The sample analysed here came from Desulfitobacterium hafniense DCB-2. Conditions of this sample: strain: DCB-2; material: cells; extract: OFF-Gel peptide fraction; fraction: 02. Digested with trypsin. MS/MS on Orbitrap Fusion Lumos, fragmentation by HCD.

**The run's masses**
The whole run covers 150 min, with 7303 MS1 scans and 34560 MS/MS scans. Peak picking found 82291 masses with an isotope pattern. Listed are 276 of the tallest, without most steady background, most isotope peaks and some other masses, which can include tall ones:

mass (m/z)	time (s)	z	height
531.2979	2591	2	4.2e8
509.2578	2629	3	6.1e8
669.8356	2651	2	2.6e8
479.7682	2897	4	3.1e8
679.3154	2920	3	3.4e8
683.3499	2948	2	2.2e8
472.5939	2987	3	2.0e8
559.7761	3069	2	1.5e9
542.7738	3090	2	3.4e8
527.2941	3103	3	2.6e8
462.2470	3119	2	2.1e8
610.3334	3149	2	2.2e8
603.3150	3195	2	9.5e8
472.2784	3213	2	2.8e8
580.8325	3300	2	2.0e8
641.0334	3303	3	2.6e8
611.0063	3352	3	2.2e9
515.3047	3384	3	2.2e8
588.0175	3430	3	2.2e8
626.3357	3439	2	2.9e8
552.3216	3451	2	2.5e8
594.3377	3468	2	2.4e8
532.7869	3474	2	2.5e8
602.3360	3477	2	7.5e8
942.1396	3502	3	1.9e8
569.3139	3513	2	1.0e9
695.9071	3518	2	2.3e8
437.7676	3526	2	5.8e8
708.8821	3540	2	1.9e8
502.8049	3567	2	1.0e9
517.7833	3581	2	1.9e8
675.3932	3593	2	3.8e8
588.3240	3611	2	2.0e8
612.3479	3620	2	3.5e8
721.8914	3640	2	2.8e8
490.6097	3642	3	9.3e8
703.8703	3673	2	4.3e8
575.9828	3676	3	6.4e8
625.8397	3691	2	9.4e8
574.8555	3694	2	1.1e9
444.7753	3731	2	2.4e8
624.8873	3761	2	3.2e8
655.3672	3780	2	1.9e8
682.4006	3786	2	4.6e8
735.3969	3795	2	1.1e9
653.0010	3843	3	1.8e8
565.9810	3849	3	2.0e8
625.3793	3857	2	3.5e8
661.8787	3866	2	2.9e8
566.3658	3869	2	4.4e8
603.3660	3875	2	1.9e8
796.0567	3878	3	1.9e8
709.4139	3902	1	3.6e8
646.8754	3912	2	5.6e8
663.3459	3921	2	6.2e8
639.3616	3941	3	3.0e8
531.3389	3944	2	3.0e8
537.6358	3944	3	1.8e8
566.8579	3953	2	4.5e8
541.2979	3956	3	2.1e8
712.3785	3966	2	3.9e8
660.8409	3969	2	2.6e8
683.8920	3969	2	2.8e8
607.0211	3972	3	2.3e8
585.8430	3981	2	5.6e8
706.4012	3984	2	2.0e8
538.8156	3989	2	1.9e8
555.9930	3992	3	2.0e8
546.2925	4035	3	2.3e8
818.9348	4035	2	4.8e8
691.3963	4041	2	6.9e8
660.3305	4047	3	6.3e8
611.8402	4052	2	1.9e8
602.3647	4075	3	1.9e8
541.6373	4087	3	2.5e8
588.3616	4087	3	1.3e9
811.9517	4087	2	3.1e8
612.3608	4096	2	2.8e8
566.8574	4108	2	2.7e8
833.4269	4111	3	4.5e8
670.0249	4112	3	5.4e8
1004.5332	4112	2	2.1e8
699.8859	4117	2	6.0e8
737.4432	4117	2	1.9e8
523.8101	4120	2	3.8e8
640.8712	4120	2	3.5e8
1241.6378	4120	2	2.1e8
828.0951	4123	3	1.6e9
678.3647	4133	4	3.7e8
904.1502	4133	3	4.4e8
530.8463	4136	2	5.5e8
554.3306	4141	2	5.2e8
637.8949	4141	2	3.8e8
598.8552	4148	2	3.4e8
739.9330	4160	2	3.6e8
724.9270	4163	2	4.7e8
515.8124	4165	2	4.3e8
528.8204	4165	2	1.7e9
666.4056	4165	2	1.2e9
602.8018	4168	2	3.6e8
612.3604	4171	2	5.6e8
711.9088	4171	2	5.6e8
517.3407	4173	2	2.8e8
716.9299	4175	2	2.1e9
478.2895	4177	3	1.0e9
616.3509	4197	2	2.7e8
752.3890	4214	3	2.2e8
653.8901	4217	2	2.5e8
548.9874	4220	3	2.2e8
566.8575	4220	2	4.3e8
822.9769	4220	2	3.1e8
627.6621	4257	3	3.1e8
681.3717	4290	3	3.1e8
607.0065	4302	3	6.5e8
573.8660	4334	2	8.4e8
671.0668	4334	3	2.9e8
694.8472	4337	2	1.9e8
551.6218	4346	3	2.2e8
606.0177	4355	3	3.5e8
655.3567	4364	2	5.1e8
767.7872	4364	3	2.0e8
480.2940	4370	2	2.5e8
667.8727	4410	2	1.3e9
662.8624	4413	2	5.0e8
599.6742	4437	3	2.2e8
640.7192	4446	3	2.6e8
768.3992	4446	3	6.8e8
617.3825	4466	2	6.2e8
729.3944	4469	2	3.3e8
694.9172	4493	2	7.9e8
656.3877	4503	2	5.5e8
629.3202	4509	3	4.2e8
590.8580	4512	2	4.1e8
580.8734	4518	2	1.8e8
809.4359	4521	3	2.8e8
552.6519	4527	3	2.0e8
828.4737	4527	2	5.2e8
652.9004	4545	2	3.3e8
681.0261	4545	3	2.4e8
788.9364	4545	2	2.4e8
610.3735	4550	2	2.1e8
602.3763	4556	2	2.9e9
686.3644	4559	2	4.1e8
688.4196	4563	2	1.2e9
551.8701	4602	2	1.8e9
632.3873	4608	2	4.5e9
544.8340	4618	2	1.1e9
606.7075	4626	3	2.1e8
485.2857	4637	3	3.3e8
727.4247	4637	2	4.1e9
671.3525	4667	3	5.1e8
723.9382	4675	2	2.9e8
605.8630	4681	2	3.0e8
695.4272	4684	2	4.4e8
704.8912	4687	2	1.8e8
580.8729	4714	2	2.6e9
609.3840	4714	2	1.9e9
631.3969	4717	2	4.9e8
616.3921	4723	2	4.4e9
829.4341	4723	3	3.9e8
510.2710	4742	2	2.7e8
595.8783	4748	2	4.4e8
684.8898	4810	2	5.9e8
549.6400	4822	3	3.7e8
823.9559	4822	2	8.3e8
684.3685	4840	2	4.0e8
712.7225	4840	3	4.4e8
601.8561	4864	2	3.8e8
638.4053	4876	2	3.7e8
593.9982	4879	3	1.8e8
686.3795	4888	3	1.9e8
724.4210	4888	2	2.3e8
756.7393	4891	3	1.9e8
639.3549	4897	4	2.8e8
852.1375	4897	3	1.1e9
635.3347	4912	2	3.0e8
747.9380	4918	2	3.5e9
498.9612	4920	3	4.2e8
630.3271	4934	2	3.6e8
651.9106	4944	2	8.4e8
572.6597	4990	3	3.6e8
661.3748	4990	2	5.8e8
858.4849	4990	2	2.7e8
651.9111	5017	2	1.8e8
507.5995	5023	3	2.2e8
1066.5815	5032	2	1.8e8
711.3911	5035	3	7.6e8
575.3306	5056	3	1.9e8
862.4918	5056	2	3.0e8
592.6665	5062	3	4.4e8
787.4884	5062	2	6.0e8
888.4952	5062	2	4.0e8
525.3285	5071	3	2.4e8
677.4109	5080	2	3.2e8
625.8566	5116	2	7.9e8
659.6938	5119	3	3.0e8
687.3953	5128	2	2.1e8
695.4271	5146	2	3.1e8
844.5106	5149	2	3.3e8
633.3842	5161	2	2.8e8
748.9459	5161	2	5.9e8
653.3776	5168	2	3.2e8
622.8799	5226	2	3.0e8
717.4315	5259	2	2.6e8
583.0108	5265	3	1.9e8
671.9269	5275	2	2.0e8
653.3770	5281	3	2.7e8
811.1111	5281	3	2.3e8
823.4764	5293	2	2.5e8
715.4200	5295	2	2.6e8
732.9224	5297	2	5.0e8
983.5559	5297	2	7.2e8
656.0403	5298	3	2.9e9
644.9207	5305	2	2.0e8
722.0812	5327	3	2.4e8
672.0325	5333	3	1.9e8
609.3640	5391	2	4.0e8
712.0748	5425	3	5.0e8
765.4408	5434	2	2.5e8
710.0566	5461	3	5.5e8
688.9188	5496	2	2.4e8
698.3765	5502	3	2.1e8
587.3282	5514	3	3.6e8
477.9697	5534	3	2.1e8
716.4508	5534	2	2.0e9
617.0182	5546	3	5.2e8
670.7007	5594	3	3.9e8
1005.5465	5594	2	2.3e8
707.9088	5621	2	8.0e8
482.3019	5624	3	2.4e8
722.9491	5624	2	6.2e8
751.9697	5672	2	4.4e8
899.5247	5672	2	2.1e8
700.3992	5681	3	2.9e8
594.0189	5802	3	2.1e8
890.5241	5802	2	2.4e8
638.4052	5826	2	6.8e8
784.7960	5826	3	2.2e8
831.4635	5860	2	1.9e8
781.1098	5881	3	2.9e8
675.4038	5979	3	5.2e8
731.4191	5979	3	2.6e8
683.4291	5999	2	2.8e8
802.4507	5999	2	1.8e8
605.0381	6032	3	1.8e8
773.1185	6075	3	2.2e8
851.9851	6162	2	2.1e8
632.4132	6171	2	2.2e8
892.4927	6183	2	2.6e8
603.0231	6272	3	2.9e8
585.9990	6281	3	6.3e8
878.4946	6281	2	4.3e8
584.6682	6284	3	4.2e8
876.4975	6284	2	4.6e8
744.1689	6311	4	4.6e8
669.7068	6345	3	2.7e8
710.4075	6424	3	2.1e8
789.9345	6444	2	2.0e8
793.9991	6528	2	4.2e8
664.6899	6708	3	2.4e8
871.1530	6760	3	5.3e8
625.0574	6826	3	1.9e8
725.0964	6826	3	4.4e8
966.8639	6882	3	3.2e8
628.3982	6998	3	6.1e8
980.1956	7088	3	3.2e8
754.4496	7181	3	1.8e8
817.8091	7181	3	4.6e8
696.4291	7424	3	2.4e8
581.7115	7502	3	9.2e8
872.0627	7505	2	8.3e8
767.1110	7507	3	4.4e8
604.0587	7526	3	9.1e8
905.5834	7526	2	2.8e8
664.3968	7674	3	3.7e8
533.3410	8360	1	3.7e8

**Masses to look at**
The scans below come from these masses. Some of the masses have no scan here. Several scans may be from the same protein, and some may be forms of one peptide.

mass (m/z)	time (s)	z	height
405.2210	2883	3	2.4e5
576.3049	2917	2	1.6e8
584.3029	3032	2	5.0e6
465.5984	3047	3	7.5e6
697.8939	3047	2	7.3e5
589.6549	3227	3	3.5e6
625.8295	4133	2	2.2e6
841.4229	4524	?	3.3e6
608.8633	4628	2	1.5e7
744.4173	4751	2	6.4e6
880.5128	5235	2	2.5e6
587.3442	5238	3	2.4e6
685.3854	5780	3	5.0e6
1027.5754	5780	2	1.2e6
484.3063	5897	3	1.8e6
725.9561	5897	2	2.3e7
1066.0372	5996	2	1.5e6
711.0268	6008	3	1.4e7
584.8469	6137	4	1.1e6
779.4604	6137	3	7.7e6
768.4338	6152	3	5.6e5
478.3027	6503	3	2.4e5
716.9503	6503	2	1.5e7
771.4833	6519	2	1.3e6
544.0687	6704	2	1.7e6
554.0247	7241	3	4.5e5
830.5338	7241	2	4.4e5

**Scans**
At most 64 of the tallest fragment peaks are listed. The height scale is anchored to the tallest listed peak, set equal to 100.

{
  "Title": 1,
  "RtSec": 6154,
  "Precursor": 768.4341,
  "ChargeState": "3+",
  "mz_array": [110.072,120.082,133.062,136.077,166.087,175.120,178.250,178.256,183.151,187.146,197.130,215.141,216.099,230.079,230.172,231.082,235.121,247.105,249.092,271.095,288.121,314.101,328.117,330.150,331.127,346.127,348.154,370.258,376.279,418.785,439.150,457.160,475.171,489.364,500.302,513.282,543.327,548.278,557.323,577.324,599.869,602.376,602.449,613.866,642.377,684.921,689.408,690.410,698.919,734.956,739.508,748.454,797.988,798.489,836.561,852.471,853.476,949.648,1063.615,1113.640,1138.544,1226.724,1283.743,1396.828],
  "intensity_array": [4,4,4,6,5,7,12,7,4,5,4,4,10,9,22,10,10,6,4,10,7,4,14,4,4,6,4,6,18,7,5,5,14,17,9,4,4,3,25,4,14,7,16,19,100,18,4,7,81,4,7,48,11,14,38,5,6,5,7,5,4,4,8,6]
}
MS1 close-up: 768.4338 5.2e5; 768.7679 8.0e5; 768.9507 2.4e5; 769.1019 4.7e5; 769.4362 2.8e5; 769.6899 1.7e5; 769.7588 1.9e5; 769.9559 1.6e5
Fragment annotation: 133.062 -> y1 +N, 247.105 -> y2 +N, 348.154 -> y3 +T, 500.302 -> b5++, 1113.640 -> b6 +N, 557.323 -> b6++, 1226.724 -> b7 +I, 613.866 -> b7++, 1283.743 -> b8 +G, 642.377 -> b8++, 1396.828 -> b9 +L, 698.919 -> b9++, 748.454 -> b10++ +V, 797.988 -> b11++ +V, 230.079 -> y2-NH3, 331.127 -> y3-NH3, 690.410 -> b9-NH3++, 187.146 -> internal-TI-CO, 197.130 -> internal-TI-H2O, 215.141 -> internal-TI, 216.099 -> internal-TN, 231.082 -> internal-M[+15.9949]T-H2O, 249.092 -> internal-M[+15.9949]T, 230.172 -> whole tag, 798.489 -> b11++ iso1
Suggested sequence: [+229.1629]-EK[+229.1629]GPENIGLVVM[+15.9949]TITNN, probability 0.99
From: Tryptophanase (tnaA, Q24Q61)

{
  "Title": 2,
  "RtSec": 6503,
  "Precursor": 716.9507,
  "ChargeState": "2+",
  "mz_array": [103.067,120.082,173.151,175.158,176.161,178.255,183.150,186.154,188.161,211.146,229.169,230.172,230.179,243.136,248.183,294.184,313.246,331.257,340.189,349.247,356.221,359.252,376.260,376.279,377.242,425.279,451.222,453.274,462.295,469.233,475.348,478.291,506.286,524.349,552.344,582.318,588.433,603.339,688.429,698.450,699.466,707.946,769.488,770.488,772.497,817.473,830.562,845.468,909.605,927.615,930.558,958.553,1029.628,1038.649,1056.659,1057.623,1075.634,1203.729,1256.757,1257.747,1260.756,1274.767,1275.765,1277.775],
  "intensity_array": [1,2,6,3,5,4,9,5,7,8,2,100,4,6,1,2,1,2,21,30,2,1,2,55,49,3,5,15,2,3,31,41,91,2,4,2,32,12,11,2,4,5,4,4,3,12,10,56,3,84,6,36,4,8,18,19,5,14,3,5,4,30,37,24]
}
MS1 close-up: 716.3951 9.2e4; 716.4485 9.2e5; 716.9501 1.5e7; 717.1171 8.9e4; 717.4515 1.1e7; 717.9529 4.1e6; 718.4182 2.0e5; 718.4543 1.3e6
Fragment annotation: 376.279 -> y1 +K[+229.1629], 475.348 -> y2 +V, 588.433 -> y3 +L, 830.562 -> y5 +LE, 927.615 -> y6 +P, 1056.659 -> y7 +E, 377.242 -> b1 +[+229.1629]-F, 506.286 -> b2 +E, 603.339 -> b3 +P, 845.468 -> b5 +LE, 958.553 -> b6 +L, 1057.623 -> b7 +V, 359.252 -> y1-NH3, 699.466 -> y4-H2O, 909.605 -> y6-H2O, 1038.649 -> y7-H2O, 349.247 -> a1, 478.291 -> a2, 817.473 -> a5, 930.558 -> a6, 1029.628 -> a7, 707.946 -> precursor-H2O++, 183.150 -> internal-PL-CO, 211.146 -> internal-PL, 243.136 -> internal-LE, 340.189 -> internal-EPL, 356.221 -> internal-LEL, 453.274 -> internal-PLEL, 469.233 -> internal-EPLE, 552.344 -> internal-PLELV, 120.082 -> imm F, 230.172 -> whole tag
Suggested sequence: [+229.1629]-FEPLELVK[+229.1629], probability 0.99
From: DNA polymerase I (polA, B8FU82)

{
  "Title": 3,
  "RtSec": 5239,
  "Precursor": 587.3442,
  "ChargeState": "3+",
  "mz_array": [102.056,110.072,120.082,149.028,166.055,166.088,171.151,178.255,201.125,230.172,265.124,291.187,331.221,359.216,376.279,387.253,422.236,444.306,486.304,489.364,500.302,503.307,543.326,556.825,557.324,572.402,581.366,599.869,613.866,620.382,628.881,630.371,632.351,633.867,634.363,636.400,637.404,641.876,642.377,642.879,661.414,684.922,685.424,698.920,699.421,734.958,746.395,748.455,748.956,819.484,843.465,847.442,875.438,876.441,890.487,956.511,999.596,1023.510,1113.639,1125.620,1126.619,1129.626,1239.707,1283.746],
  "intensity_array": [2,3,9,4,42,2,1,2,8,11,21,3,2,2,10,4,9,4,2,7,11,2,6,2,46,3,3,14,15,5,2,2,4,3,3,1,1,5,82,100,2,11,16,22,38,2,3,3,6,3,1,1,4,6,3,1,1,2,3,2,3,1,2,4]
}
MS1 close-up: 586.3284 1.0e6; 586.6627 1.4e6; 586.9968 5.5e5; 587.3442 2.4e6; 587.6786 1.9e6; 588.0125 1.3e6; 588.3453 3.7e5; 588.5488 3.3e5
Compared with scan 1, the neutral mass is about 543.27 Da lighter. The peaks in common include that scan's b5++, b6, b6++, b7++, b8, b8++, b9++ and b10++.
Fragment annotation: 166.055 -> y1 +M[+15.9949], 265.124 -> y2 +V, 359.216 -> b1 +[+229.1629]-E, 387.253 -> b3++ +K[+229.1629]G, 999.596 -> b5 +PE, 500.302 -> b5++, 1113.639 -> b6 +N, 557.324 -> b6++, 613.866 -> b7++ +I, 1283.746 -> b8 +G, 642.377 -> b8++, 698.920 -> b9++ +L, 748.455 -> b10++ +V, 201.125 -> y2-CH4SO, 633.867 -> b8-NH3++, 331.221 -> a1, 102.056 -> imm E, 230.172 -> whole tag, 634.363 -> b8-NH3++ iso1, 642.879 -> b8++ iso1
Suggested sequence: [+229.1629]-EK[+229.1629]GPENIGLVVM[+15.9949], probability 0.99
From: Tryptophanase (tnaA, Q24Q61)

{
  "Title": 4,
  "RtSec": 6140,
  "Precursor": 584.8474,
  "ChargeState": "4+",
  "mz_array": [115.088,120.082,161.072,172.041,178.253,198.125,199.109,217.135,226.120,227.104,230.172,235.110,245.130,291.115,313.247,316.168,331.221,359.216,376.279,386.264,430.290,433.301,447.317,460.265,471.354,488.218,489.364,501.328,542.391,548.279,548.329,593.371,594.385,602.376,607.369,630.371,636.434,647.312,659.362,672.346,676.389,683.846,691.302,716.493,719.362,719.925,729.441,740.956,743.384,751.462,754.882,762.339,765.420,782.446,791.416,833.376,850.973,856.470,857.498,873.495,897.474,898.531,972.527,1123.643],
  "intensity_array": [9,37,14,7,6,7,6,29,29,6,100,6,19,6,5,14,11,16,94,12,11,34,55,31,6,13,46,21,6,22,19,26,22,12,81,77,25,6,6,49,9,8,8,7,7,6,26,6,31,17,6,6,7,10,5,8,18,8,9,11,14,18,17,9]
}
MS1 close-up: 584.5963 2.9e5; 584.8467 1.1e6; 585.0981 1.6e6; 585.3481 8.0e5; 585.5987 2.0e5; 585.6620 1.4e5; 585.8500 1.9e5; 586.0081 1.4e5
Fragment annotation: 376.279 -> y1 +K[+229.1629], 489.364 -> y2 +L, 636.434 -> y3 +F, 751.462 -> y4 +D, 898.531 -> y5 +F, 1123.643 -> y7 +PQ, 740.956 -> y8++ +K[+229.1629], 359.216 -> b1 +[+229.1629]-E, 460.265 -> b2 +T, 672.346 -> b4 +PD, 743.384 -> b5 +A, 856.470 -> b6 +L, 607.369 -> b7++ +K[+229.1629], 719.925 -> b9++ +PQ, 850.973 -> b11++ +FD, 471.354 -> y2-H2O, 331.221 -> a1, 198.125 -> internal-PQ-CO, 199.109 -> internal-TP, 226.120 -> internal-PQ, 488.218 -> internal-PQFD, 542.391 -> internal-ALK[+229.1629], 120.082 -> imm F, 230.172 -> whole tag
Suggested sequence: [+229.1629]-ETPDALK[+229.1629]PQFDFLK[+229.1629], probability 0.99
From: DNA polymerase I (polA, B8FU82)

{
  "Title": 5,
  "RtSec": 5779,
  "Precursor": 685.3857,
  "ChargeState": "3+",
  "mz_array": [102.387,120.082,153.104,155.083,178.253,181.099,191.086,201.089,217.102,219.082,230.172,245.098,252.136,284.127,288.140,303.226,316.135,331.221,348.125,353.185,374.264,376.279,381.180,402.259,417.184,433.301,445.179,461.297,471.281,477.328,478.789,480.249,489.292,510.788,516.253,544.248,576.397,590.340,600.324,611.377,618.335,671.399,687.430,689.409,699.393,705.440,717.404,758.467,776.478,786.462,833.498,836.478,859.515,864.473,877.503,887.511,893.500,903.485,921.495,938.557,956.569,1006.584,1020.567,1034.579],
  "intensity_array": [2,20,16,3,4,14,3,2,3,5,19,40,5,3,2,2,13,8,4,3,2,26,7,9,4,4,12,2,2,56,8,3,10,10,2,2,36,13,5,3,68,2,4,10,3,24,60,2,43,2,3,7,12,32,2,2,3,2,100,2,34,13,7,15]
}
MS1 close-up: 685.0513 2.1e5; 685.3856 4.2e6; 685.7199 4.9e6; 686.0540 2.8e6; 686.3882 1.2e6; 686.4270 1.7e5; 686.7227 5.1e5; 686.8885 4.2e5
Fragment annotation: 376.279 -> y1 +K[+229.1629], 477.328 -> y2 +T, 576.397 -> y3 +V, 705.440 -> y4 +E, 776.478 -> y5 +A, 1020.567 -> y7 +PM[+15.9949], 510.788 -> y7++, 331.221 -> b1 +[+229.1629]-T, 402.259 -> b2 +A, 489.292 -> b3 +S, 618.335 -> b4 +E, 717.404 -> b5 +V, 864.473 -> b6 +F, 921.495 -> b7 +G, 1034.579 -> b8 +I, 687.430 -> y4-H2O, 758.467 -> y5-H2O, 859.515 -> y6-CH4SO, 956.569 -> y7-CH4SO, 478.789 -> y7-CH4SO++, 471.281 -> b3-H2O, 600.324 -> b4-H2O, 699.393 -> b5-H2O, 903.485 -> b7-H2O, 303.226 -> a1, 374.264 -> a2, 461.297 -> a3, 590.340 -> a4, 689.409 -> a5, 836.478 -> a6, 893.500 -> a7, 1006.584 -> a8, 191.086 -> internal-M[+15.9949]A-CO, 201.089 -> internal-AE, 217.102 -> internal-PM[+15.9949]-CO, 219.082 -> internal-M[+15.9949]A, 245.098 -> internal-PM[+15.9949], 316.135 -> internal-PM[+15.9949]A, 348.125 -> internal-M[+15.9949]AE, 445.179 -> internal-PM[+15.9949]AE, 544.248 -> internal-PM[+15.9949]AEV, 120.082 -> imm F, 230.172 -> whole tag
Suggested sequence: [+229.1629]-TASEVFGIPM[+15.9949]AEVTK[+229.1629], probability 0.99
From: DNA polymerase I (polA, B8FU82)

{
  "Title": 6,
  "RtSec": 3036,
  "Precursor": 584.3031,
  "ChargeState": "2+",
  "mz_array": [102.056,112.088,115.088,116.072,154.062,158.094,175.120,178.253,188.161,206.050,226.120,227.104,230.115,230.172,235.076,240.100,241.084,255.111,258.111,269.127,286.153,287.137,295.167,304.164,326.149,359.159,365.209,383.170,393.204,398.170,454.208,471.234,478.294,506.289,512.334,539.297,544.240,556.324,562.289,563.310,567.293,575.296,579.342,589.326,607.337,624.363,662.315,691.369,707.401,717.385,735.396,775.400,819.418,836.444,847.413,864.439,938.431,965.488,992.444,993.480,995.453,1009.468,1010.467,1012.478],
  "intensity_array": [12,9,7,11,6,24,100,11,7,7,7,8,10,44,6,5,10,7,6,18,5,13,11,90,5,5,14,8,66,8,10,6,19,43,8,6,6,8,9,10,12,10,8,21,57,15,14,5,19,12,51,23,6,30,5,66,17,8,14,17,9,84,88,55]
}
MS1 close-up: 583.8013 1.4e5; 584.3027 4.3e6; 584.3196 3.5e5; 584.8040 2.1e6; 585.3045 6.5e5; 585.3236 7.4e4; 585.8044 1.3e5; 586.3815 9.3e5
Fragment annotation: 175.120 -> y1 +R, 304.164 -> y2 +E, 662.315 -> y5 +TQE, 775.400 -> y6 +L, 393.204 -> b1 +[+229.1629]-M[+31.9898], 506.289 -> b2 +L, 607.337 -> b3 +T, 735.396 -> b4 +Q, 864.439 -> b5 +E, 993.480 -> b6 +E, 158.094 -> y1-NH3, 286.153 -> y2-H2O, 287.137 -> y2-NH3, 544.240 -> y4-NH3, 589.326 -> b3-H2O, 717.385 -> b4-H2O, 847.413 -> b5-NH3, 365.209 -> a1, 478.294 -> a2, 579.342 -> a3, 707.401 -> a4, 836.444 -> a5, 965.488 -> a6, 575.296 -> precursor-H2O++, 230.115 -> internal-TQ, 240.100 -> internal-QE-H2O, 258.111 -> internal-QE, 359.159 -> internal-TQE, 102.056 -> imm E, 112.088 -> imm R-NH3, 230.172 -> whole tag
Suggested sequence: [+229.1629]-M[+31.9898]LTQEER, probability 0.90
From: Tryptophanase (tnaA, Q24Q61)

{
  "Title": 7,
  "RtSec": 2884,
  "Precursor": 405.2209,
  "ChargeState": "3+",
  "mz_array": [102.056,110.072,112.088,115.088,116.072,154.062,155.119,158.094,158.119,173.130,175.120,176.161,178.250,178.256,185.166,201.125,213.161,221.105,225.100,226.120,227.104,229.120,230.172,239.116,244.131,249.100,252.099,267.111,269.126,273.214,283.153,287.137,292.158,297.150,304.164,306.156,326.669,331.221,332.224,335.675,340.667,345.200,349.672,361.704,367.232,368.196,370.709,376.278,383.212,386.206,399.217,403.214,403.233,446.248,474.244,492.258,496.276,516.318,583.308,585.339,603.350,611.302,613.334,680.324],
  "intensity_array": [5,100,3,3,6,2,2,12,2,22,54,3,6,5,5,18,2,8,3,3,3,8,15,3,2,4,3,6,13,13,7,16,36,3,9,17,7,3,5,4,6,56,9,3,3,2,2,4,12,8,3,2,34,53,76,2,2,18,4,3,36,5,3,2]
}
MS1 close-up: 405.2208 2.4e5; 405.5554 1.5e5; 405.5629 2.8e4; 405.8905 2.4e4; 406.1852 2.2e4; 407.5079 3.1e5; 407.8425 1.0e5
Fragment annotation: 175.120 -> y1 +R, 304.164 -> y2 +E, 403.233 -> y3 +V, 516.318 -> y4 +I, 603.350 -> y5 +S, 370.709 -> y6++ +H, 345.200 -> b1 +[+229.1629]-D, 474.244 -> b2 +Q[+0.9840], 611.302 -> b3 +H, 306.156 -> b3++, 349.672 -> b4++ +S, 158.094 -> y1-NH3, 287.137 -> y2-NH3, 386.206 -> y3-NH3, 585.339 -> y5-H2O, 361.704 -> y6-H2O++, 297.150 -> b3-H2O++, 680.324 -> b4-H2O, 340.667 -> b4-H2O++, 446.248 -> a2, 583.308 -> a3, 399.217 -> precursor-H2O+++, 173.130 -> internal-SI-CO, 185.166 -> internal-IV-CO, 201.125 -> internal-SI, 213.161 -> internal-IV, 225.100 -> internal-HS, 229.120 -> internal-VE, 239.116 -> internal-Q[+0.9840]H-CO, 267.111 -> internal-Q[+0.9840]H, 102.056 -> imm E, 110.072 -> imm H, 112.088 -> imm R-NH3, 230.172 -> whole tag
Suggested sequence: [+229.1629]-DQ[+0.9840]HSIVER, probability 0.99
From: DNA polymerase I (polA, B8FU82)

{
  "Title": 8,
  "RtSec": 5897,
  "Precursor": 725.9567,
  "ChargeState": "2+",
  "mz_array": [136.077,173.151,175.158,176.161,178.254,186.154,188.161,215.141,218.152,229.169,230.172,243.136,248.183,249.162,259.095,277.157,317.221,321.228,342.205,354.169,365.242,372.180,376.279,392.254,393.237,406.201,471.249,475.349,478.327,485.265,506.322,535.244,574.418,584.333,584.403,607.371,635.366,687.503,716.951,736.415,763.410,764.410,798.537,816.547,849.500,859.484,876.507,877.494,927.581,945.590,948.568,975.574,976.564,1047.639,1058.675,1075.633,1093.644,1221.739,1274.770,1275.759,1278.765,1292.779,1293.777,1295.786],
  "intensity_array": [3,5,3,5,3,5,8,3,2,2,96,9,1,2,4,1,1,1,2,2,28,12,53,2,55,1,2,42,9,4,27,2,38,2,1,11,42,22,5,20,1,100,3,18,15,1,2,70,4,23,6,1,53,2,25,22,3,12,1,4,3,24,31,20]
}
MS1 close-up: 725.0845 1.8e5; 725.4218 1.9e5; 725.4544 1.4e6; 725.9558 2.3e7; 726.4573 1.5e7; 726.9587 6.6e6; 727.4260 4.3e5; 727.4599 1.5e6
Fragment annotation: 376.279 -> y1 +K[+229.1629], 475.349 -> y2 +V, 574.418 -> y3 +V, 687.503 -> y4 +I, 816.547 -> y5 +E, 945.590 -> y6 +E, 1058.675 -> y7 +L, 393.237 -> b1 +[+229.1629]-Y, 506.322 -> b2 +L, 635.366 -> b3 +E, 764.410 -> b4 +E, 877.494 -> b5 +I, 976.564 -> b6 +V, 1075.633 -> b7 +V, 798.537 -> y5-H2O, 927.581 -> y6-H2O, 859.484 -> b5-H2O, 365.242 -> a1, 478.327 -> a2, 607.371 -> a3, 736.415 -> a4, 849.500 -> a5, 948.568 -> a6, 1047.639 -> a7, 716.951 -> precursor-H2O++, 215.141 -> internal-LE-CO, 243.136 -> internal-LE, 259.095 -> internal-EE, 342.205 -> internal-EIV, 354.169 -> internal-LEE-H2O, 372.180 -> internal-LEE, 471.249 -> internal-EEIV, 485.265 -> internal-LEEI, 136.077 -> imm Y, 230.172 -> whole tag
Suggested sequence: [+229.1629]-YLEEIVVK[+229.1629], probability 0.99
From: DNA polymerase I (polA, B8FU82)

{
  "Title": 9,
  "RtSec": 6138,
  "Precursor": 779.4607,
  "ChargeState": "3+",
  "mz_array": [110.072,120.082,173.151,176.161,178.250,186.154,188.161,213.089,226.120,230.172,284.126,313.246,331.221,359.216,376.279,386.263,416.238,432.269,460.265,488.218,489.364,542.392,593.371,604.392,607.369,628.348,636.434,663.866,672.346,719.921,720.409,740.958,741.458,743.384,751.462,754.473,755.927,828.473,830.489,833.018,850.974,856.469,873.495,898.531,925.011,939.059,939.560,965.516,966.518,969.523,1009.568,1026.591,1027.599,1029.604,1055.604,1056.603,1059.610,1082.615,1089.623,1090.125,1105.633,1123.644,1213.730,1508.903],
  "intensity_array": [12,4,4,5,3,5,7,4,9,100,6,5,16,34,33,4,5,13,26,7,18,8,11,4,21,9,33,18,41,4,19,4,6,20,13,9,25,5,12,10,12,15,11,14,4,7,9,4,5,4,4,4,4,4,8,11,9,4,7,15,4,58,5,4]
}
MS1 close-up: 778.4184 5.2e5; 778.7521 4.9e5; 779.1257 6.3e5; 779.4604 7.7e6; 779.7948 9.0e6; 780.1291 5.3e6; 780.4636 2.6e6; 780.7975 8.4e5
The same neutral mass as scan 4, in a different charge state and at about the same time. The peaks in common include scan 4's b11++, y1, y2, y3, y4, y5, y7 and y8++.
Fragment annotation: 376.279 -> y1 +K[+229.1629], 489.364 -> y2 +L, 636.434 -> y3 +F, 751.462 -> y4 +D, 898.531 -> y5 +F, 1026.591 -> y6 +Q, 1123.644 -> y7 +P, 740.958 -> y8++ +K[+229.1629], 833.018 -> y10++ +AL, 939.059 -> y12++ +PD, 359.216 -> b1 +[+229.1629]-E, 460.265 -> b2 +T, 672.346 -> b4 +PD, 743.384 -> b5 +A, 856.469 -> b6 +L, 1213.730 -> b7 +K[+229.1629], 607.369 -> b7++, 719.921 -> b9++ +PQ, 850.974 -> b11++ +FD, 1009.568 -> y6-NH3, 1105.633 -> y7-H2O, 331.221 -> a1, 432.269 -> a2, 828.473 -> a6, 213.089 -> internal-PD, 226.120 -> internal-PQ, 284.126 -> internal-PDA, 488.218 -> internal-PQFD, 542.392 -> internal-ALK[+229.1629], 754.473 -> internal-PDALK[+229.1629], 120.082 -> imm F, 230.172 -> whole tag, 741.458 -> y8++ iso1, 939.560 -> y12++ iso1, 1027.599 -> y6 iso1
Suggested sequence: [+229.1629]-ETPDALK[+229.1629]PQFDFLK[+229.1629], probability 0.99
From: DNA polymerase I (polA, B8FU82)

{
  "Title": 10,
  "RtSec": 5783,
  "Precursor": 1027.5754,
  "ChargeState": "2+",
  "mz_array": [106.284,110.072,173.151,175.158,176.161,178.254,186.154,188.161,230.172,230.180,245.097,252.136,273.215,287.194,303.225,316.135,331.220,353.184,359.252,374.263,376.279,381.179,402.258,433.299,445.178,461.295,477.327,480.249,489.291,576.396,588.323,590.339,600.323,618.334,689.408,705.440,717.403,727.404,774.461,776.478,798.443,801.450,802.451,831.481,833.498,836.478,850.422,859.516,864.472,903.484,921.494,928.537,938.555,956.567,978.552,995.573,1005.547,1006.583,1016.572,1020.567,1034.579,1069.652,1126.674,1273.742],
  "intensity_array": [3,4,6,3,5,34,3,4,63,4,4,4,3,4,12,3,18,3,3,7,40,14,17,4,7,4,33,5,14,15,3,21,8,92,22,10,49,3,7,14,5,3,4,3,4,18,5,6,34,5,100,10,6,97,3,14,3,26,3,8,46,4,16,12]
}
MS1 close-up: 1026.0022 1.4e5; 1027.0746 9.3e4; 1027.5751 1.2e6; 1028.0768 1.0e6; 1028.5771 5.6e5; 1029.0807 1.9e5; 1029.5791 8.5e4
The same neutral mass as scan 5, in a different charge state and at about the same time. Recurring here: that scan's b7, b8, y1, y2, y3, y4, y5 and y7.
Fragment annotation: 376.279 -> y1 +K[+229.1629], 477.327 -> y2 +T, 576.396 -> y3 +V, 705.440 -> y4 +E, 776.478 -> y5 +A, 1020.567 -> y7 +PM[+15.9949], 331.220 -> b1 +[+229.1629]-T, 402.258 -> b2 +A, 489.291 -> b3 +S, 618.334 -> b4 +E, 717.403 -> b5 +V, 864.472 -> b6 +F, 921.494 -> b7 +G, 1034.579 -> b8 +I, 359.252 -> y1-NH3, 859.516 -> y6-CH4SO, 956.567 -> y7-CH4SO, 1069.652 -> y8-CH4SO, 1126.674 -> y9-CH4SO, 1273.742 -> y10-CH4SO, 600.323 -> b4-H2O, 903.484 -> b7-H2O, 1016.572 -> b8-H2O, 303.225 -> a1, 374.263 -> a2, 461.295 -> a3, 590.339 -> a4, 689.408 -> a5, 836.478 -> a6, 1006.583 -> a8, 995.573 -> precursor-CH4SO++, 245.097 -> internal-PM[+15.9949], 316.135 -> internal-PM[+15.9949]A, 445.178 -> internal-PM[+15.9949]AE, 230.172 -> whole tag
Suggested sequence: [+229.1629]-TASEVFGIPM[+15.9949]AEVTK[+229.1629], probability 0.99
From: DNA polymerase I (polA, B8FU82)

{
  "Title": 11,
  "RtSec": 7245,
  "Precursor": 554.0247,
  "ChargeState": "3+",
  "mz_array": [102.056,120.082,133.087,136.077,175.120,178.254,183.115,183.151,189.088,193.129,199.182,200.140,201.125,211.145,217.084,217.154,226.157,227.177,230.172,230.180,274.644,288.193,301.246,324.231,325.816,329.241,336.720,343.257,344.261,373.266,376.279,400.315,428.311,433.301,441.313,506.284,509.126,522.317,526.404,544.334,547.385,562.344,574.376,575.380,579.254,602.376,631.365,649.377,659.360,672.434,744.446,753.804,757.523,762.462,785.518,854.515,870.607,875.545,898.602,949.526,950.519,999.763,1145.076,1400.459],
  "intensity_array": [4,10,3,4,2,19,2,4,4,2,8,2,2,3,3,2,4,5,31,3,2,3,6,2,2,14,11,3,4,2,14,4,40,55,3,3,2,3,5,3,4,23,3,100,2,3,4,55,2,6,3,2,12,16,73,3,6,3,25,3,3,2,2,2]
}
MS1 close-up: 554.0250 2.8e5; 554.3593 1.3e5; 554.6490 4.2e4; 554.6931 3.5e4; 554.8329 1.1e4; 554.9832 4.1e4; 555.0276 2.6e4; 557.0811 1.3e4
Fragment annotation: 376.279 -> y1 +K[+229.1629], 433.301 -> y2 +G, 217.154 -> y2++, 562.344 -> y3 +E, 649.377 -> y4 +S, 762.462 -> y5 +L, 875.545 -> y6 +L, 329.241 -> b1 +[+229.1629]-V, 428.311 -> b2 +V, 575.380 -> b3 +F, 672.434 -> b4 +P, 785.518 -> b5 +L, 898.602 -> b6 +L, 544.334 -> y3-H2O, 631.365 -> y4-H2O, 744.446 -> y5-H2O, 301.246 -> a1, 400.315 -> a2, 547.385 -> a3, 757.523 -> a5, 870.607 -> a6, 183.115 -> internal-LS-H2O, 183.151 -> internal-PL-CO, 189.088 -> internal-SE-CO, 199.182 -> internal-LL-CO, 201.125 -> internal-LS, 211.145 -> internal-PL, 217.084 -> internal-SE, 227.177 -> internal-LL, 324.231 -> internal-PLL, 102.056 -> imm E, 120.082 -> imm F, 230.172 -> whole tag
Suggested sequence: [+229.1629]-VVFPLLLSEGK[+229.1629], probability 0.99
From: Tryptophanase (tnaA, Q24Q61)

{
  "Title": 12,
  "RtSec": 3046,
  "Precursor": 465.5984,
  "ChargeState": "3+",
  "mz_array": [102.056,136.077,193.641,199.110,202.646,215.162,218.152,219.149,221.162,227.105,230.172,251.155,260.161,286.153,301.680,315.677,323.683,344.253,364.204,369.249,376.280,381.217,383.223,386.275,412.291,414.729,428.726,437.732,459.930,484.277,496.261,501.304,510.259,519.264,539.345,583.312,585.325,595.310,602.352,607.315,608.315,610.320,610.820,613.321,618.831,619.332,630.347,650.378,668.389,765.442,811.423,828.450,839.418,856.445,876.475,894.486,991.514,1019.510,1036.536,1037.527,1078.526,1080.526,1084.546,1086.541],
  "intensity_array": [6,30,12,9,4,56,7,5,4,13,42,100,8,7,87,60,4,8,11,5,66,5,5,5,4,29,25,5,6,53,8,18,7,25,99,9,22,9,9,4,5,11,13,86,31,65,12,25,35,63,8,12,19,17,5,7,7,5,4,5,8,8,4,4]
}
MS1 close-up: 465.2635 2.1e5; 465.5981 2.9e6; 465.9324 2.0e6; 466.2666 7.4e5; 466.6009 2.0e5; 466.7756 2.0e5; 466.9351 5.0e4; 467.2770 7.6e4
Fragment annotation: 376.280 -> y1 +K[+229.1629], 539.345 -> y2 +Y, 668.389 -> y3 +E, 765.442 -> y4 +P, 383.223 -> y4++, 894.486 -> y5 +E, 386.275 -> b1 +[+229.1629]-R, 193.641 -> b1++, 501.304 -> b2 +D, 251.155 -> b2++, 630.347 -> b3 +E, 315.677 -> b3++, 364.204 -> b4++ +P, 856.445 -> b5 +E, 428.726 -> b5++, 1019.510 -> b6 +Y, 510.259 -> b6++, 650.378 -> y3-H2O, 876.475 -> y5-H2O, 484.277 -> b2-NH3, 613.321 -> b3-NH3, 839.418 -> b5-NH3, 602.352 -> a3, 828.450 -> a5, 991.514 -> a6, 199.110 -> internal-EP-CO, 227.105 -> internal-EP, 102.056 -> imm E, 136.077 -> imm Y, 230.172 -> whole tag
Suggested sequence: [+229.1629]-RDEPEYK[+229.1629], probability 0.99
From: Tryptophanase (tnaA, Q24Q61)

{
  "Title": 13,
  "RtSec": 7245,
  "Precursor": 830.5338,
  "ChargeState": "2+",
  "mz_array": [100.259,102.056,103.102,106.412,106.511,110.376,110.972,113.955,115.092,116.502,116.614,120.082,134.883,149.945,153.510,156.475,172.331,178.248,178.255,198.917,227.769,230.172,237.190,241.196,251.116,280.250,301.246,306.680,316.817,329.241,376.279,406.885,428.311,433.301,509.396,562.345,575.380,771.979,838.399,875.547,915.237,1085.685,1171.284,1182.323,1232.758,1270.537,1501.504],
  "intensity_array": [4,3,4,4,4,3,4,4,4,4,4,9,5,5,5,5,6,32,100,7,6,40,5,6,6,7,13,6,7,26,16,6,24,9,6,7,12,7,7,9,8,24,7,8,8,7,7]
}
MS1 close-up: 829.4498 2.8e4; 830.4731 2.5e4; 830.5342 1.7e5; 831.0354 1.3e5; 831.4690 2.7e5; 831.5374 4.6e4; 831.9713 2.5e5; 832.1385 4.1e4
The same neutral mass as scan 11, at another charge and at about the same time. The peaks in common include that scan's b1, b2, b3, y1, y2, y3 and y6.
Fragment annotation: 376.279 -> y1 +K[+229.1629], 433.301 -> y2 +G, 562.345 -> y3 +E, 875.547 -> y6 +LLS, 1085.685 -> y8 +PL, 1232.758 -> y9 +F, 329.241 -> b1 +[+229.1629]-V, 428.311 -> b2 +V, 575.380 -> b3 +F, 301.246 -> a1, 102.056 -> imm E, 120.082 -> imm F, 230.172 -> whole tag
Suggested sequence: [+229.1629]-VVFPLLLSEGK[+229.1629], probability 0.99
From: Tryptophanase (tnaA, Q24Q61)

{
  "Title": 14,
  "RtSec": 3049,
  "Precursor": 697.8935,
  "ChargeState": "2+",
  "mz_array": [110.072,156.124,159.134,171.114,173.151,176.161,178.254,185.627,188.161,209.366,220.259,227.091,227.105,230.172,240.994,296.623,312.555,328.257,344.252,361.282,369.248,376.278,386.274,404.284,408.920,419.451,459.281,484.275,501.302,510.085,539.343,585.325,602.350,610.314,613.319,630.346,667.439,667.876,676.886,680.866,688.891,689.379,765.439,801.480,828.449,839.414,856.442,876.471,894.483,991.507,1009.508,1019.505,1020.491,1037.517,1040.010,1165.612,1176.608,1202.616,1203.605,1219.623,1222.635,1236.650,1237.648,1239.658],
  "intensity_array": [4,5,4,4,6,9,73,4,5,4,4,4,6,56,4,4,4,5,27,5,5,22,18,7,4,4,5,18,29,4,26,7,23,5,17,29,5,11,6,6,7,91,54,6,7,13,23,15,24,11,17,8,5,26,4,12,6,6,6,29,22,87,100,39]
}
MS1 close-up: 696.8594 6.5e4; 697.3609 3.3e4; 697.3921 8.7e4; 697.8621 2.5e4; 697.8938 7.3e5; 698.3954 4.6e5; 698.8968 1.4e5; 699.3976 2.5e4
Same neutral mass as scan 12, in a different charge state and at about the same time. The peaks in common include that scan's b2, b3, b5, b6, y1, y2, y4 and y5.
Fragment annotation: 376.278 -> y1 +K[+229.1629], 539.343 -> y2 +Y, 765.439 -> y4 +PE, 894.483 -> y5 +E, 1009.508 -> y6 +D, 386.274 -> b1 +[+229.1629]-R, 501.302 -> b2 +D, 630.346 -> b3 +E, 856.442 -> b5 +PE, 1019.505 -> b6 +Y, 876.471 -> y5-H2O, 991.507 -> y6-H2O, 484.275 -> b2-NH3, 613.319 -> b3-NH3, 839.414 -> b5-NH3, 602.350 -> a3, 828.449 -> a5, 688.891 -> precursor-H2O++, 689.379 -> precursor-NH3++, 227.105 -> internal-EP, 230.172 -> whole tag
Suggested sequence: [+229.1629]-RDEPEYK[+229.1629], probability 0.98
From: Tryptophanase (tnaA, Q24Q61)

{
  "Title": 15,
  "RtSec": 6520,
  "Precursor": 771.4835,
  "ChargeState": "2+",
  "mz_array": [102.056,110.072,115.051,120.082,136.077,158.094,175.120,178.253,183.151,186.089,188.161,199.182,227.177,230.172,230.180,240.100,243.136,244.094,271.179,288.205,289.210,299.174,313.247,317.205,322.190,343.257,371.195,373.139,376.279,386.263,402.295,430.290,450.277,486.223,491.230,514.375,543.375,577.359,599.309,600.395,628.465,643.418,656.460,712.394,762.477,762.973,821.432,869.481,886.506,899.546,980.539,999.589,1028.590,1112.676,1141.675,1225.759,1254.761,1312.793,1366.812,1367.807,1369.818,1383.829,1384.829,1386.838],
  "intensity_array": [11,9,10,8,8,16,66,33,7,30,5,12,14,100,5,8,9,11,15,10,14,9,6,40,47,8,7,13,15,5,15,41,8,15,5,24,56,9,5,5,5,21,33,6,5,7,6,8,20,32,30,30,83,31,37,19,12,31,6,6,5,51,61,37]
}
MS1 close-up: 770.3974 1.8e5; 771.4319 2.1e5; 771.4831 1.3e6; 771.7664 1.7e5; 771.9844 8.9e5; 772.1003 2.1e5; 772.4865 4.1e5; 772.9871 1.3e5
Fragment annotation: 175.120 -> y1 +R, 288.205 -> y2 +L, 514.375 -> y4 +II, 643.418 -> y5 +E, 886.506 -> y7 +NE, 999.589 -> y8 +L, 1112.676 -> y9 +L, 1225.759 -> y10 +L, 317.205 -> b1 +[+229.1629]-S, 430.290 -> b2 +L, 543.375 -> b3 +L, 656.460 -> b4 +L, 899.546 -> b6 +NE, 1028.590 -> b7 +E, 1141.675 -> b8 +I, 1254.761 -> b9 +I, 158.094 -> y1-NH3, 271.179 -> y2-NH3, 869.481 -> y7-NH3, 289.210 -> a1, 402.295 -> a2, 628.465 -> a4, 762.477 -> precursor-H2O++, 762.973 -> precursor-NH3++, 199.182 -> internal-LL-CO, 227.177 -> internal-LL, 243.136 -> internal-EI, 244.094 -> internal-NE, 373.139 -> internal-NEE, 486.223 -> internal-LNEE, 102.056 -> imm E, 230.172 -> whole tag
Suggested sequence: [+229.1629]-SLLLNEEIILR, probability 0.99
From: DNA polymerase I (polA, B8FU82)

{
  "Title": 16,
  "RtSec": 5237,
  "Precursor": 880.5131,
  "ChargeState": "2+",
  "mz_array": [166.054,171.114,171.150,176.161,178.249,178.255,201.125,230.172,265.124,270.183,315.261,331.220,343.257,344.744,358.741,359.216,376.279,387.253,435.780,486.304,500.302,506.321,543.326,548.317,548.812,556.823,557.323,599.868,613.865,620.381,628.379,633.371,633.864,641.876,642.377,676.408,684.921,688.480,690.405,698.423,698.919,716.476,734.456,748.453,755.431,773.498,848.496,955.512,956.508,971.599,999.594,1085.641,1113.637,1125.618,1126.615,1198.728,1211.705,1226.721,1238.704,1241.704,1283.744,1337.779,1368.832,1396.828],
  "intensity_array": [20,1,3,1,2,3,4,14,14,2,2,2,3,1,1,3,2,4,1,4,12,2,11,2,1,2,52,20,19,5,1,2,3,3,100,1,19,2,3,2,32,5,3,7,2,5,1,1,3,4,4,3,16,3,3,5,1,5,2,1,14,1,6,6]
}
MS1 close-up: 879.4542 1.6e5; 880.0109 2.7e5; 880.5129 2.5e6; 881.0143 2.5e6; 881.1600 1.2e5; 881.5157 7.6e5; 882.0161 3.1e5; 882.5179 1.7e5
The same neutral mass as scan 3, in a different charge state and at about the same time. Recurring here: that scan's b6++, b7++, b8, b8++, b9++, b10++, y1 and y2.
Fragment annotation: 166.054 -> y1 +M[+15.9949], 265.124 -> y2 +V, 359.216 -> b1 +[+229.1629]-E, 716.476 -> b2 +K[+229.1629], 773.498 -> b3 +G, 999.594 -> b5 +PE, 1113.637 -> b6 +N, 557.323 -> b6++, 1226.721 -> b7 +I, 613.865 -> b7++, 1283.744 -> b8 +G, 642.377 -> b8++, 1396.828 -> b9 +L, 698.919 -> b9++, 748.453 -> b10++ +V, 201.125 -> y2-CH4SO, 548.317 -> b6-H2O++, 548.812 -> b6-NH3++, 633.371 -> b8-H2O++, 633.864 -> b8-NH3++, 690.405 -> b9-NH3++, 331.220 -> a1, 688.480 -> a2, 971.599 -> a5, 1085.641 -> a6, 1198.728 -> a7, 1368.832 -> a9, 171.114 -> internal-IG, 270.183 -> internal-GLV, 230.172 -> whole tag
Suggested sequence: [+229.1629]-EK[+229.1629]GPENIGLVVM[+15.9949], probability 0.99
From: Tryptophanase (tnaA, Q24Q61)

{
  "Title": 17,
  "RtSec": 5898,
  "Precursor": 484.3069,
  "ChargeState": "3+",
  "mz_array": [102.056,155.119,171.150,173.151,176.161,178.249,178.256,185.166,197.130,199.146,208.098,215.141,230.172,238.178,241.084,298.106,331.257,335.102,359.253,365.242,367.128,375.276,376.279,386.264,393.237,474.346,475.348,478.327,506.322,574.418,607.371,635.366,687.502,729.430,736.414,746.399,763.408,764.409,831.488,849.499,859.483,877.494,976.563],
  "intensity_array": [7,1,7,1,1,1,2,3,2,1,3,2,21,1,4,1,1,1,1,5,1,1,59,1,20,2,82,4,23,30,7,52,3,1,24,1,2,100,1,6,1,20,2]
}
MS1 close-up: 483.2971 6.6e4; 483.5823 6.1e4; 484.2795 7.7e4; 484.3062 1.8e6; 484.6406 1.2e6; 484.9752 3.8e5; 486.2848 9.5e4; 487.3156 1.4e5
Same neutral mass as scan 8, at another charge and at about the same time. Recurring here: that scan's b3, b4, b5, b6, y1, y2, y3 and y4.
Fragment annotation: 376.279 -> y1 +K[+229.1629], 475.348 -> y2 +V, 238.178 -> y2++, 574.418 -> y3 +V, 687.502 -> y4 +I, 393.237 -> b1 +[+229.1629]-Y, 506.322 -> b2 +L, 635.366 -> b3 +E, 764.409 -> b4 +E, 877.494 -> b5 +I, 976.563 -> b6 +V, 359.253 -> y1-NH3, 746.399 -> b4-H2O, 859.483 -> b5-H2O, 365.242 -> a1, 478.327 -> a2, 607.371 -> a3, 736.414 -> a4, 849.499 -> a5, 171.150 -> internal-VV-CO, 199.146 -> internal-VV, 102.056 -> imm E, 230.172 -> whole tag
Suggested sequence: [+229.1629]-YLEEIVVK[+229.1629], probability 0.99
From: DNA polymerase I (polA, B8FU82)

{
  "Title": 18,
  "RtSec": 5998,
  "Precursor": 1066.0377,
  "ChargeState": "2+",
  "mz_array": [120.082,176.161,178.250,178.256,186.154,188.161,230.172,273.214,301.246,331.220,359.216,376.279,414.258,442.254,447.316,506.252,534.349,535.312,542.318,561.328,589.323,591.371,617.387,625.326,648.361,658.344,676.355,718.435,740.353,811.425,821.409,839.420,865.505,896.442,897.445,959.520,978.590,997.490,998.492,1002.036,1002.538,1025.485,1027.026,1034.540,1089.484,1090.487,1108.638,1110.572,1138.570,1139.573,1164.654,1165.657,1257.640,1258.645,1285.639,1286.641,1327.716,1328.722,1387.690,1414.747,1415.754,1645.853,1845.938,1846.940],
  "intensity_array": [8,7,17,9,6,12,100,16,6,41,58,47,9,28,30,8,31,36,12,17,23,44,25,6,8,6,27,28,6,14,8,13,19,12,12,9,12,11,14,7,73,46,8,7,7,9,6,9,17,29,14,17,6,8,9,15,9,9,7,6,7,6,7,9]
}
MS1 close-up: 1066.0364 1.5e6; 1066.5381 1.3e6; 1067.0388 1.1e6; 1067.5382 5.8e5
Fragment annotation: 376.279 -> y1 +K[+229.1629], 447.316 -> y2 +A, 534.349 -> y3 +S, 359.216 -> b1 +[+229.1629]-E, 506.252 -> b2 +M[+15.9949], 740.353 -> b4 +FS, 1089.484 -> b7 +YGE, 617.387 -> y4-CH4SO, 718.435 -> y5-CH4SO, 865.505 -> y6-CH4SO, 978.590 -> y7-CH4SO, 1164.654 -> y9-CH4SO, 1327.716 -> y10-CH4SO, 1414.747 -> y11-CH4SO, 442.254 -> b2-CH4SO, 589.323 -> b3-CH4SO, 676.355 -> b4-CH4SO, 839.420 -> b5-CH4SO, 896.442 -> b6-CH4SO, 1025.485 -> b7-CH4SO, 1138.570 -> b8-CH4SO, 1285.639 -> b9-CH4SO, 331.220 -> a1, 625.326 -> a3, 120.082 -> imm F, 230.172 -> whole tag, 897.445 -> b6-CH4SO iso1, 1165.657 -> y9-CH4SO iso1, 1328.722 -> y10-CH4SO iso1, 1415.754 -> y11-CH4SO iso1
Suggested sequence: [+229.1629]-EM[+15.9949]FSYGELFTM[+15.9949]SAK[+229.1629], probability 0.99
From: Tryptophanase (tnaA, Q24Q61)

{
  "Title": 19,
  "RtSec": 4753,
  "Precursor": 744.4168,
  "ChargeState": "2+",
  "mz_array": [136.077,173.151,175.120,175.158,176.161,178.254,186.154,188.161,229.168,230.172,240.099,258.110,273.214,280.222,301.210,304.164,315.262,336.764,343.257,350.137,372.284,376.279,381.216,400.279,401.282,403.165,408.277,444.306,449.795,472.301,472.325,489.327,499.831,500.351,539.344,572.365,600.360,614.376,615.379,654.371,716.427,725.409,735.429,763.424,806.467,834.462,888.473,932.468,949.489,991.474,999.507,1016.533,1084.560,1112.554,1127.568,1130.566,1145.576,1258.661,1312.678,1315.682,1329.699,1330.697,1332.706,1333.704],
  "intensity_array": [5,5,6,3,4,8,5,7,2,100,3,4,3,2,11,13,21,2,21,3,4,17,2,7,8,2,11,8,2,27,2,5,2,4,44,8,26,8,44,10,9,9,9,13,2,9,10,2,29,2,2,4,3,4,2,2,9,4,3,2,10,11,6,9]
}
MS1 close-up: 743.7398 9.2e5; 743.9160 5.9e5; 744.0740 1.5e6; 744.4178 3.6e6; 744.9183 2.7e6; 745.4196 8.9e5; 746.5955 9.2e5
Fragment annotation: 376.279 -> y1 +K[+229.1629], 539.344 -> y2 +Y, 654.371 -> y3 +D, 725.409 -> y4 +A, 888.473 -> y5 +Y, 1016.533 -> y6 +Q, 1145.576 -> y7 +E, 343.257 -> b1 +[+229.1629]-I, 472.301 -> b2 +E, 600.360 -> b3 +Q, 763.424 -> b4 +Y, 834.462 -> b5 +A, 949.489 -> b6 +D, 1112.554 -> b7 +Y, 999.507 -> y6-NH3, 1127.568 -> y7-H2O, 932.468 -> b6-NH3, 315.262 -> a1, 444.306 -> a2, 572.365 -> a3, 735.429 -> a4, 806.467 -> a5, 1084.560 -> a7, 240.099 -> internal-EQ-H2O, 258.110 -> internal-EQ, 350.137 -> internal-YAD, 136.077 -> imm Y, 230.172 -> whole tag
Suggested sequence: [+229.1629]-IEQYADYK[+229.1629], probability 0.99
From: DNA polymerase I (polA, B8FU82)

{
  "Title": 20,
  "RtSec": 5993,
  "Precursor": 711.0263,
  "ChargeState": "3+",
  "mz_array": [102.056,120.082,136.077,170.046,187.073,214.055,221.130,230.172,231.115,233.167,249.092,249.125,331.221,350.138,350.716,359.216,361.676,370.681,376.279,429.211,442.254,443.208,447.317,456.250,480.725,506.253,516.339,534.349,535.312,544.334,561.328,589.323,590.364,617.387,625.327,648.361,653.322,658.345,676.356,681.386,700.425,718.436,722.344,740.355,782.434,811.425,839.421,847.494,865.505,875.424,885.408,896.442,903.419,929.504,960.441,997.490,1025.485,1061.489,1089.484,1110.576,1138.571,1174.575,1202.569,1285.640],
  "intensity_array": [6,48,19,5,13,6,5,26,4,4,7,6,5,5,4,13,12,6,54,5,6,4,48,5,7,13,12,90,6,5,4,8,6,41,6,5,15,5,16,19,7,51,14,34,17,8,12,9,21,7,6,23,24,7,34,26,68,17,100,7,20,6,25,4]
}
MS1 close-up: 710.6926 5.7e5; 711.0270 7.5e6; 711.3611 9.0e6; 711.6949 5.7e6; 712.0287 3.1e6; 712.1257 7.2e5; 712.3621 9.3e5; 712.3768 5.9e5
Same neutral mass as scan 18, at another charge and at about the same time. Recurring here: that scan's b1, b2, b4, b7, y1, y2 and y3.
Fragment annotation: 376.279 -> y1 +K[+229.1629], 447.317 -> y2 +A, 534.349 -> y3 +S, 681.386 -> y4 +M[+15.9949], 782.434 -> y5 +T, 929.504 -> y6 +F, 359.216 -> b1 +[+229.1629]-E, 506.253 -> b2 +M[+15.9949], 653.322 -> b3 +F, 740.355 -> b4 +S, 903.419 -> b5 +Y, 960.441 -> b6 +G, 1089.484 -> b7 +E, 1202.569 -> b8 +L, 516.339 -> y3-H2O, 617.387 -> y4-CH4SO, 718.436 -> y5-CH4SO, 865.505 -> y6-CH4SO, 456.250 -> y6-H2O++, 442.254 -> b2-CH4SO, 589.323 -> b3-CH4SO, 676.356 -> b4-CH4SO, 722.344 -> b4-H2O, 839.421 -> b5-CH4SO, 885.408 -> b5-H2O, 896.442 -> b6-CH4SO, 1025.485 -> b7-CH4SO, 1138.571 -> b8-CH4SO, 1285.640 -> b9-CH4SO, 331.221 -> a1, 625.327 -> a3, 875.424 -> a5, 1061.489 -> a7, 1174.575 -> a8, 187.073 -> internal-GE, 221.130 -> internal-FT-CO, 231.115 -> internal-FT-H2O, 249.092 -> internal-TM[+15.9949], 249.125 -> internal-FT, 350.138 -> internal-YGE, 102.056 -> imm E, 120.082 -> imm F, 136.077 -> imm Y, 230.172 -> whole tag
Suggested sequence: [+229.1629]-EM[+15.9949]FSYGELFTM[+15.9949]SAK[+229.1629], probability 0.99
From: Tryptophanase (tnaA, Q24Q61)

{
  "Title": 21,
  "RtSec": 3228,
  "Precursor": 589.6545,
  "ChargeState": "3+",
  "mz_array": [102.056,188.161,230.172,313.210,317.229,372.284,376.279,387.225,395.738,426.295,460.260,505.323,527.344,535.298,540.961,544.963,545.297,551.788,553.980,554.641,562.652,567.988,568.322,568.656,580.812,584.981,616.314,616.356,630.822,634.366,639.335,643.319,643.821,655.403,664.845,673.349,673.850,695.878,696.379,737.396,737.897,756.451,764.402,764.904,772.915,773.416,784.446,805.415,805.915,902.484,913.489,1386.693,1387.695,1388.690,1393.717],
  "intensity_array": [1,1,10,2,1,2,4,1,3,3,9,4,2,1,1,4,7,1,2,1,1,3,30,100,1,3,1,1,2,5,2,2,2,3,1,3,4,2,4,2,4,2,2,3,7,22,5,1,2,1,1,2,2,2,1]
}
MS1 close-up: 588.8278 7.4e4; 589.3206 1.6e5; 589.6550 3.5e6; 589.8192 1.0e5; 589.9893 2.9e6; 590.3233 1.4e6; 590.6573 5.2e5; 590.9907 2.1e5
Fragment annotation: 376.279 -> y1 +K[+229.1629], 505.323 -> y2 +E, 634.366 -> y3 +E, 395.738 -> y4++ +R, 460.260 -> y5++ +E, 639.335 -> y8++ +TQE, 695.878 -> y9++ +L, 616.356 -> y3-H2O, 387.225 -> y4-NH3++, 902.484 -> y5-NH3, 630.822 -> y8-NH3++, 426.295 -> b2-CH4SO, 527.344 -> b3-CH4SO, 655.403 -> b4-CH4SO, 784.446 -> b5-CH4SO, 913.489 -> b6-CH4SO, 568.322 -> precursor-CH4SO+++, 102.056 -> imm E, 230.172 -> whole tag, 696.379 -> y9++ iso1
Suggested sequence: [+229.1629]-M[+15.9949]LTQEEREEK[+229.1629], probability 0.90
From: Tryptophanase (tnaA, Q24Q61)

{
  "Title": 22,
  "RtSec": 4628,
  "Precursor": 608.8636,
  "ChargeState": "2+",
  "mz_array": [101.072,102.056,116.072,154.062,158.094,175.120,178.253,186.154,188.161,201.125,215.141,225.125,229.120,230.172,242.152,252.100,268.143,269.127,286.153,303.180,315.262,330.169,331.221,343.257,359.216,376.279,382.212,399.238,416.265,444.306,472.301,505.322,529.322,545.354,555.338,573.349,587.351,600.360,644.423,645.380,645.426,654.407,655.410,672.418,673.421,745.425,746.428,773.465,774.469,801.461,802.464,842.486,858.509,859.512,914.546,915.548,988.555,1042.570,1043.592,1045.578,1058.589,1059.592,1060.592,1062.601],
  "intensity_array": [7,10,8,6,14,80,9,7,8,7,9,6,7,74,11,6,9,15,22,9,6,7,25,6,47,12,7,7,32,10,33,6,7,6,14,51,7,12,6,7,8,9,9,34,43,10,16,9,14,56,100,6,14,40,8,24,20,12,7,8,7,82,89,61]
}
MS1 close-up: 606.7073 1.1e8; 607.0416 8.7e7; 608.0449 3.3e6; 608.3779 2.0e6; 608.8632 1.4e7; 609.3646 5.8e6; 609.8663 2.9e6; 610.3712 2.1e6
Fragment annotation: 175.120 -> y1 +R, 303.180 -> y2 +Q, 416.265 -> y3 +L, 745.425 -> y6 +TVE, 858.509 -> y7 +L, 359.216 -> b1 +[+229.1629]-E, 472.301 -> b2 +L, 573.349 -> b3 +T, 672.418 -> b4 +V, 801.461 -> b5 +E, 914.546 -> b6 +L, 158.094 -> y1-NH3, 286.153 -> y2-NH3, 399.238 -> y3-NH3, 555.338 -> b3-H2O, 654.407 -> b4-H2O, 331.221 -> a1, 444.306 -> a2, 545.354 -> a3, 644.423 -> a4, 773.465 -> a5, 330.169 -> internal-TVE, 101.072 -> imm Q, 102.056 -> imm E, 230.172 -> whole tag
Suggested sequence: [+229.1629]-ELTVELQR, probability 0.99
From: DNA polymerase I (polA, B8FU82)

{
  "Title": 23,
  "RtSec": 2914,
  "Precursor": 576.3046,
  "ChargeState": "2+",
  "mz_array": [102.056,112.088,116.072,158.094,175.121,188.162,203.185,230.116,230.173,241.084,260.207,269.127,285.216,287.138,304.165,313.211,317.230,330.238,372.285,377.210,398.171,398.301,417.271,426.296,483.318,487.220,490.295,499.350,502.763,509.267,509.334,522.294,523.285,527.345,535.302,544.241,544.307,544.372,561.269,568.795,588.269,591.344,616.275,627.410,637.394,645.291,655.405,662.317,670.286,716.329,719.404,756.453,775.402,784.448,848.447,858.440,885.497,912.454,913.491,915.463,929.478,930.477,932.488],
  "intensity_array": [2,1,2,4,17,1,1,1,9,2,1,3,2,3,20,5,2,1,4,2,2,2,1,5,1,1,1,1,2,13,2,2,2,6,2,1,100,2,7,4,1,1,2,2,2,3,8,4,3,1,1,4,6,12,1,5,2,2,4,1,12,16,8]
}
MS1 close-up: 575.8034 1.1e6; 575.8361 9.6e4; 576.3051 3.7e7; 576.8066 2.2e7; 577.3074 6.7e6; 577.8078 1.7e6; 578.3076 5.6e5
Against scan 6, this peptide measures about 16.00 Da lighter. Shared peaks include that scan's y1, y2, y5 and y6. Moved by the same mass: that scan's b1 to 377.210, b2 to 490.295, b3 to 591.344, b4 to 719.404, b5 to 848.447.
Fragment annotation: 175.121 -> y1 +R, 304.165 -> y2 +E, 561.269 -> y4 +QE, 662.317 -> y5 +T, 775.402 -> y6 +L, 377.210 -> b1 +[+229.1629]-M[+15.9949], 490.295 -> b2 +L, 591.344 -> b3 +T, 719.404 -> b4 +Q, 848.447 -> b5 +E, 158.094 -> y1-NH3, 287.138 -> y2-NH3, 544.241 -> y4-NH3, 645.291 -> y5-NH3, 426.296 -> b2-CH4SO, 527.345 -> b3-CH4SO, 655.405 -> b4-CH4SO, 784.448 -> b5-CH4SO, 913.491 -> b6-CH4SO, 544.307 -> precursor-CH4SO++, 102.056 -> imm E, 112.088 -> imm R-NH3, 230.173 -> whole tag
Suggested sequence: [+229.1629]-M[+15.9949]LTQEER, probability 0.99
From: Tryptophanase (tnaA, Q24Q61)

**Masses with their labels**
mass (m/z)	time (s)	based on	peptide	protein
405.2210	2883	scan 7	[+229.1629]-DQ[+0.9840]HSIVER	polA
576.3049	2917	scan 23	[+229.1629]-M[+15.9949]LTQEER	tnaA
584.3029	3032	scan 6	[+229.1629]-M[+31.9898]LTQEER	tnaA
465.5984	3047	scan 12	[+229.1629]-RDEPEYK[+229.1629]	tnaA
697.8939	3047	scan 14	[+229.1629]-RDEPEYK[+229.1629]	tnaA
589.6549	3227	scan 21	[+229.1629]-M[+15.9949]LTQEEREEK[+229.1629]	tnaA
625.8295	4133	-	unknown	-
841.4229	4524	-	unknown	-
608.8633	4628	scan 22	[+229.1629]-ELTVELQR	polA
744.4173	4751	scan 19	[+229.1629]-IEQYADYK[+229.1629]	polA
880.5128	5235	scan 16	[+229.1629]-EK[+229.1629]GPENIGLVVM[+15.9949]	tnaA
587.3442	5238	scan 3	[+229.1629]-EK[+229.1629]GPENIGLVVM[+15.9949]	tnaA
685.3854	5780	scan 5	[+229.1629]-TASEVFGIPM[+15.9949]AEVTK[+229.1629]	polA
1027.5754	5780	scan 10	[+229.1629]-TASEVFGIPM[+15.9949]AEVTK[+229.1629]	polA
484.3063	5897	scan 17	[+229.1629]-YLEEIVVK[+229.1629]	polA
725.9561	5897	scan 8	[+229.1629]-YLEEIVVK[+229.1629]	polA
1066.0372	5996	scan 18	[+229.1629]-EM[+15.9949]FSYGELFTM[+15.9949]SAK[+229.1629]	tnaA
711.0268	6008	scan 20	[+229.1629]-EM[+15.9949]FSYGELFTM[+15.9949]SAK[+229.1629]	tnaA
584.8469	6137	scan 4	[+229.1629]-ETPDALK[+229.1629]PQFDFLK[+229.1629]	polA
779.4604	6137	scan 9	[+229.1629]-ETPDALK[+229.1629]PQFDFLK[+229.1629]	polA
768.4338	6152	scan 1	[+229.1629]-EK[+229.1629]GPENIGLVVM[+15.9949]TITNN	tnaA
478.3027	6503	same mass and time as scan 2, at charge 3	[+229.1629]-FEPLELVK[+229.1629]	polA
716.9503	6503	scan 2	[+229.1629]-FEPLELVK[+229.1629]	polA
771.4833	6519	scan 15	[+229.1629]-SLLLNEEIILR	polA
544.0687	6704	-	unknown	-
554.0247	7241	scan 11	[+229.1629]-VVFPLLLSEGK[+229.1629]	tnaA
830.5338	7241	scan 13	[+229.1629]-VVFPLLLSEGK[+229.1629]	tnaA

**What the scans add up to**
- Scans 1, 3, 6, 11, 12, 13, 14, 16, 18, 20, 21 and 23: 7 peptides of Tryptophanase (tnaA, Q24Q61). These scans cover residues 25-34, 112-122, 176-192, 234-240 and 250-263 of its 467 residues.
- Scans 2, 4, 5, 7, 8, 9, 10, 15, 17, 19 and 22: 8 peptides of DNA polymerase I (polA, B8FU82). These scans cover residues 66-73, 78-91, 394-404, 424-431, 502-509, 562-569, 679-693 and 743-750 of its 873 residues.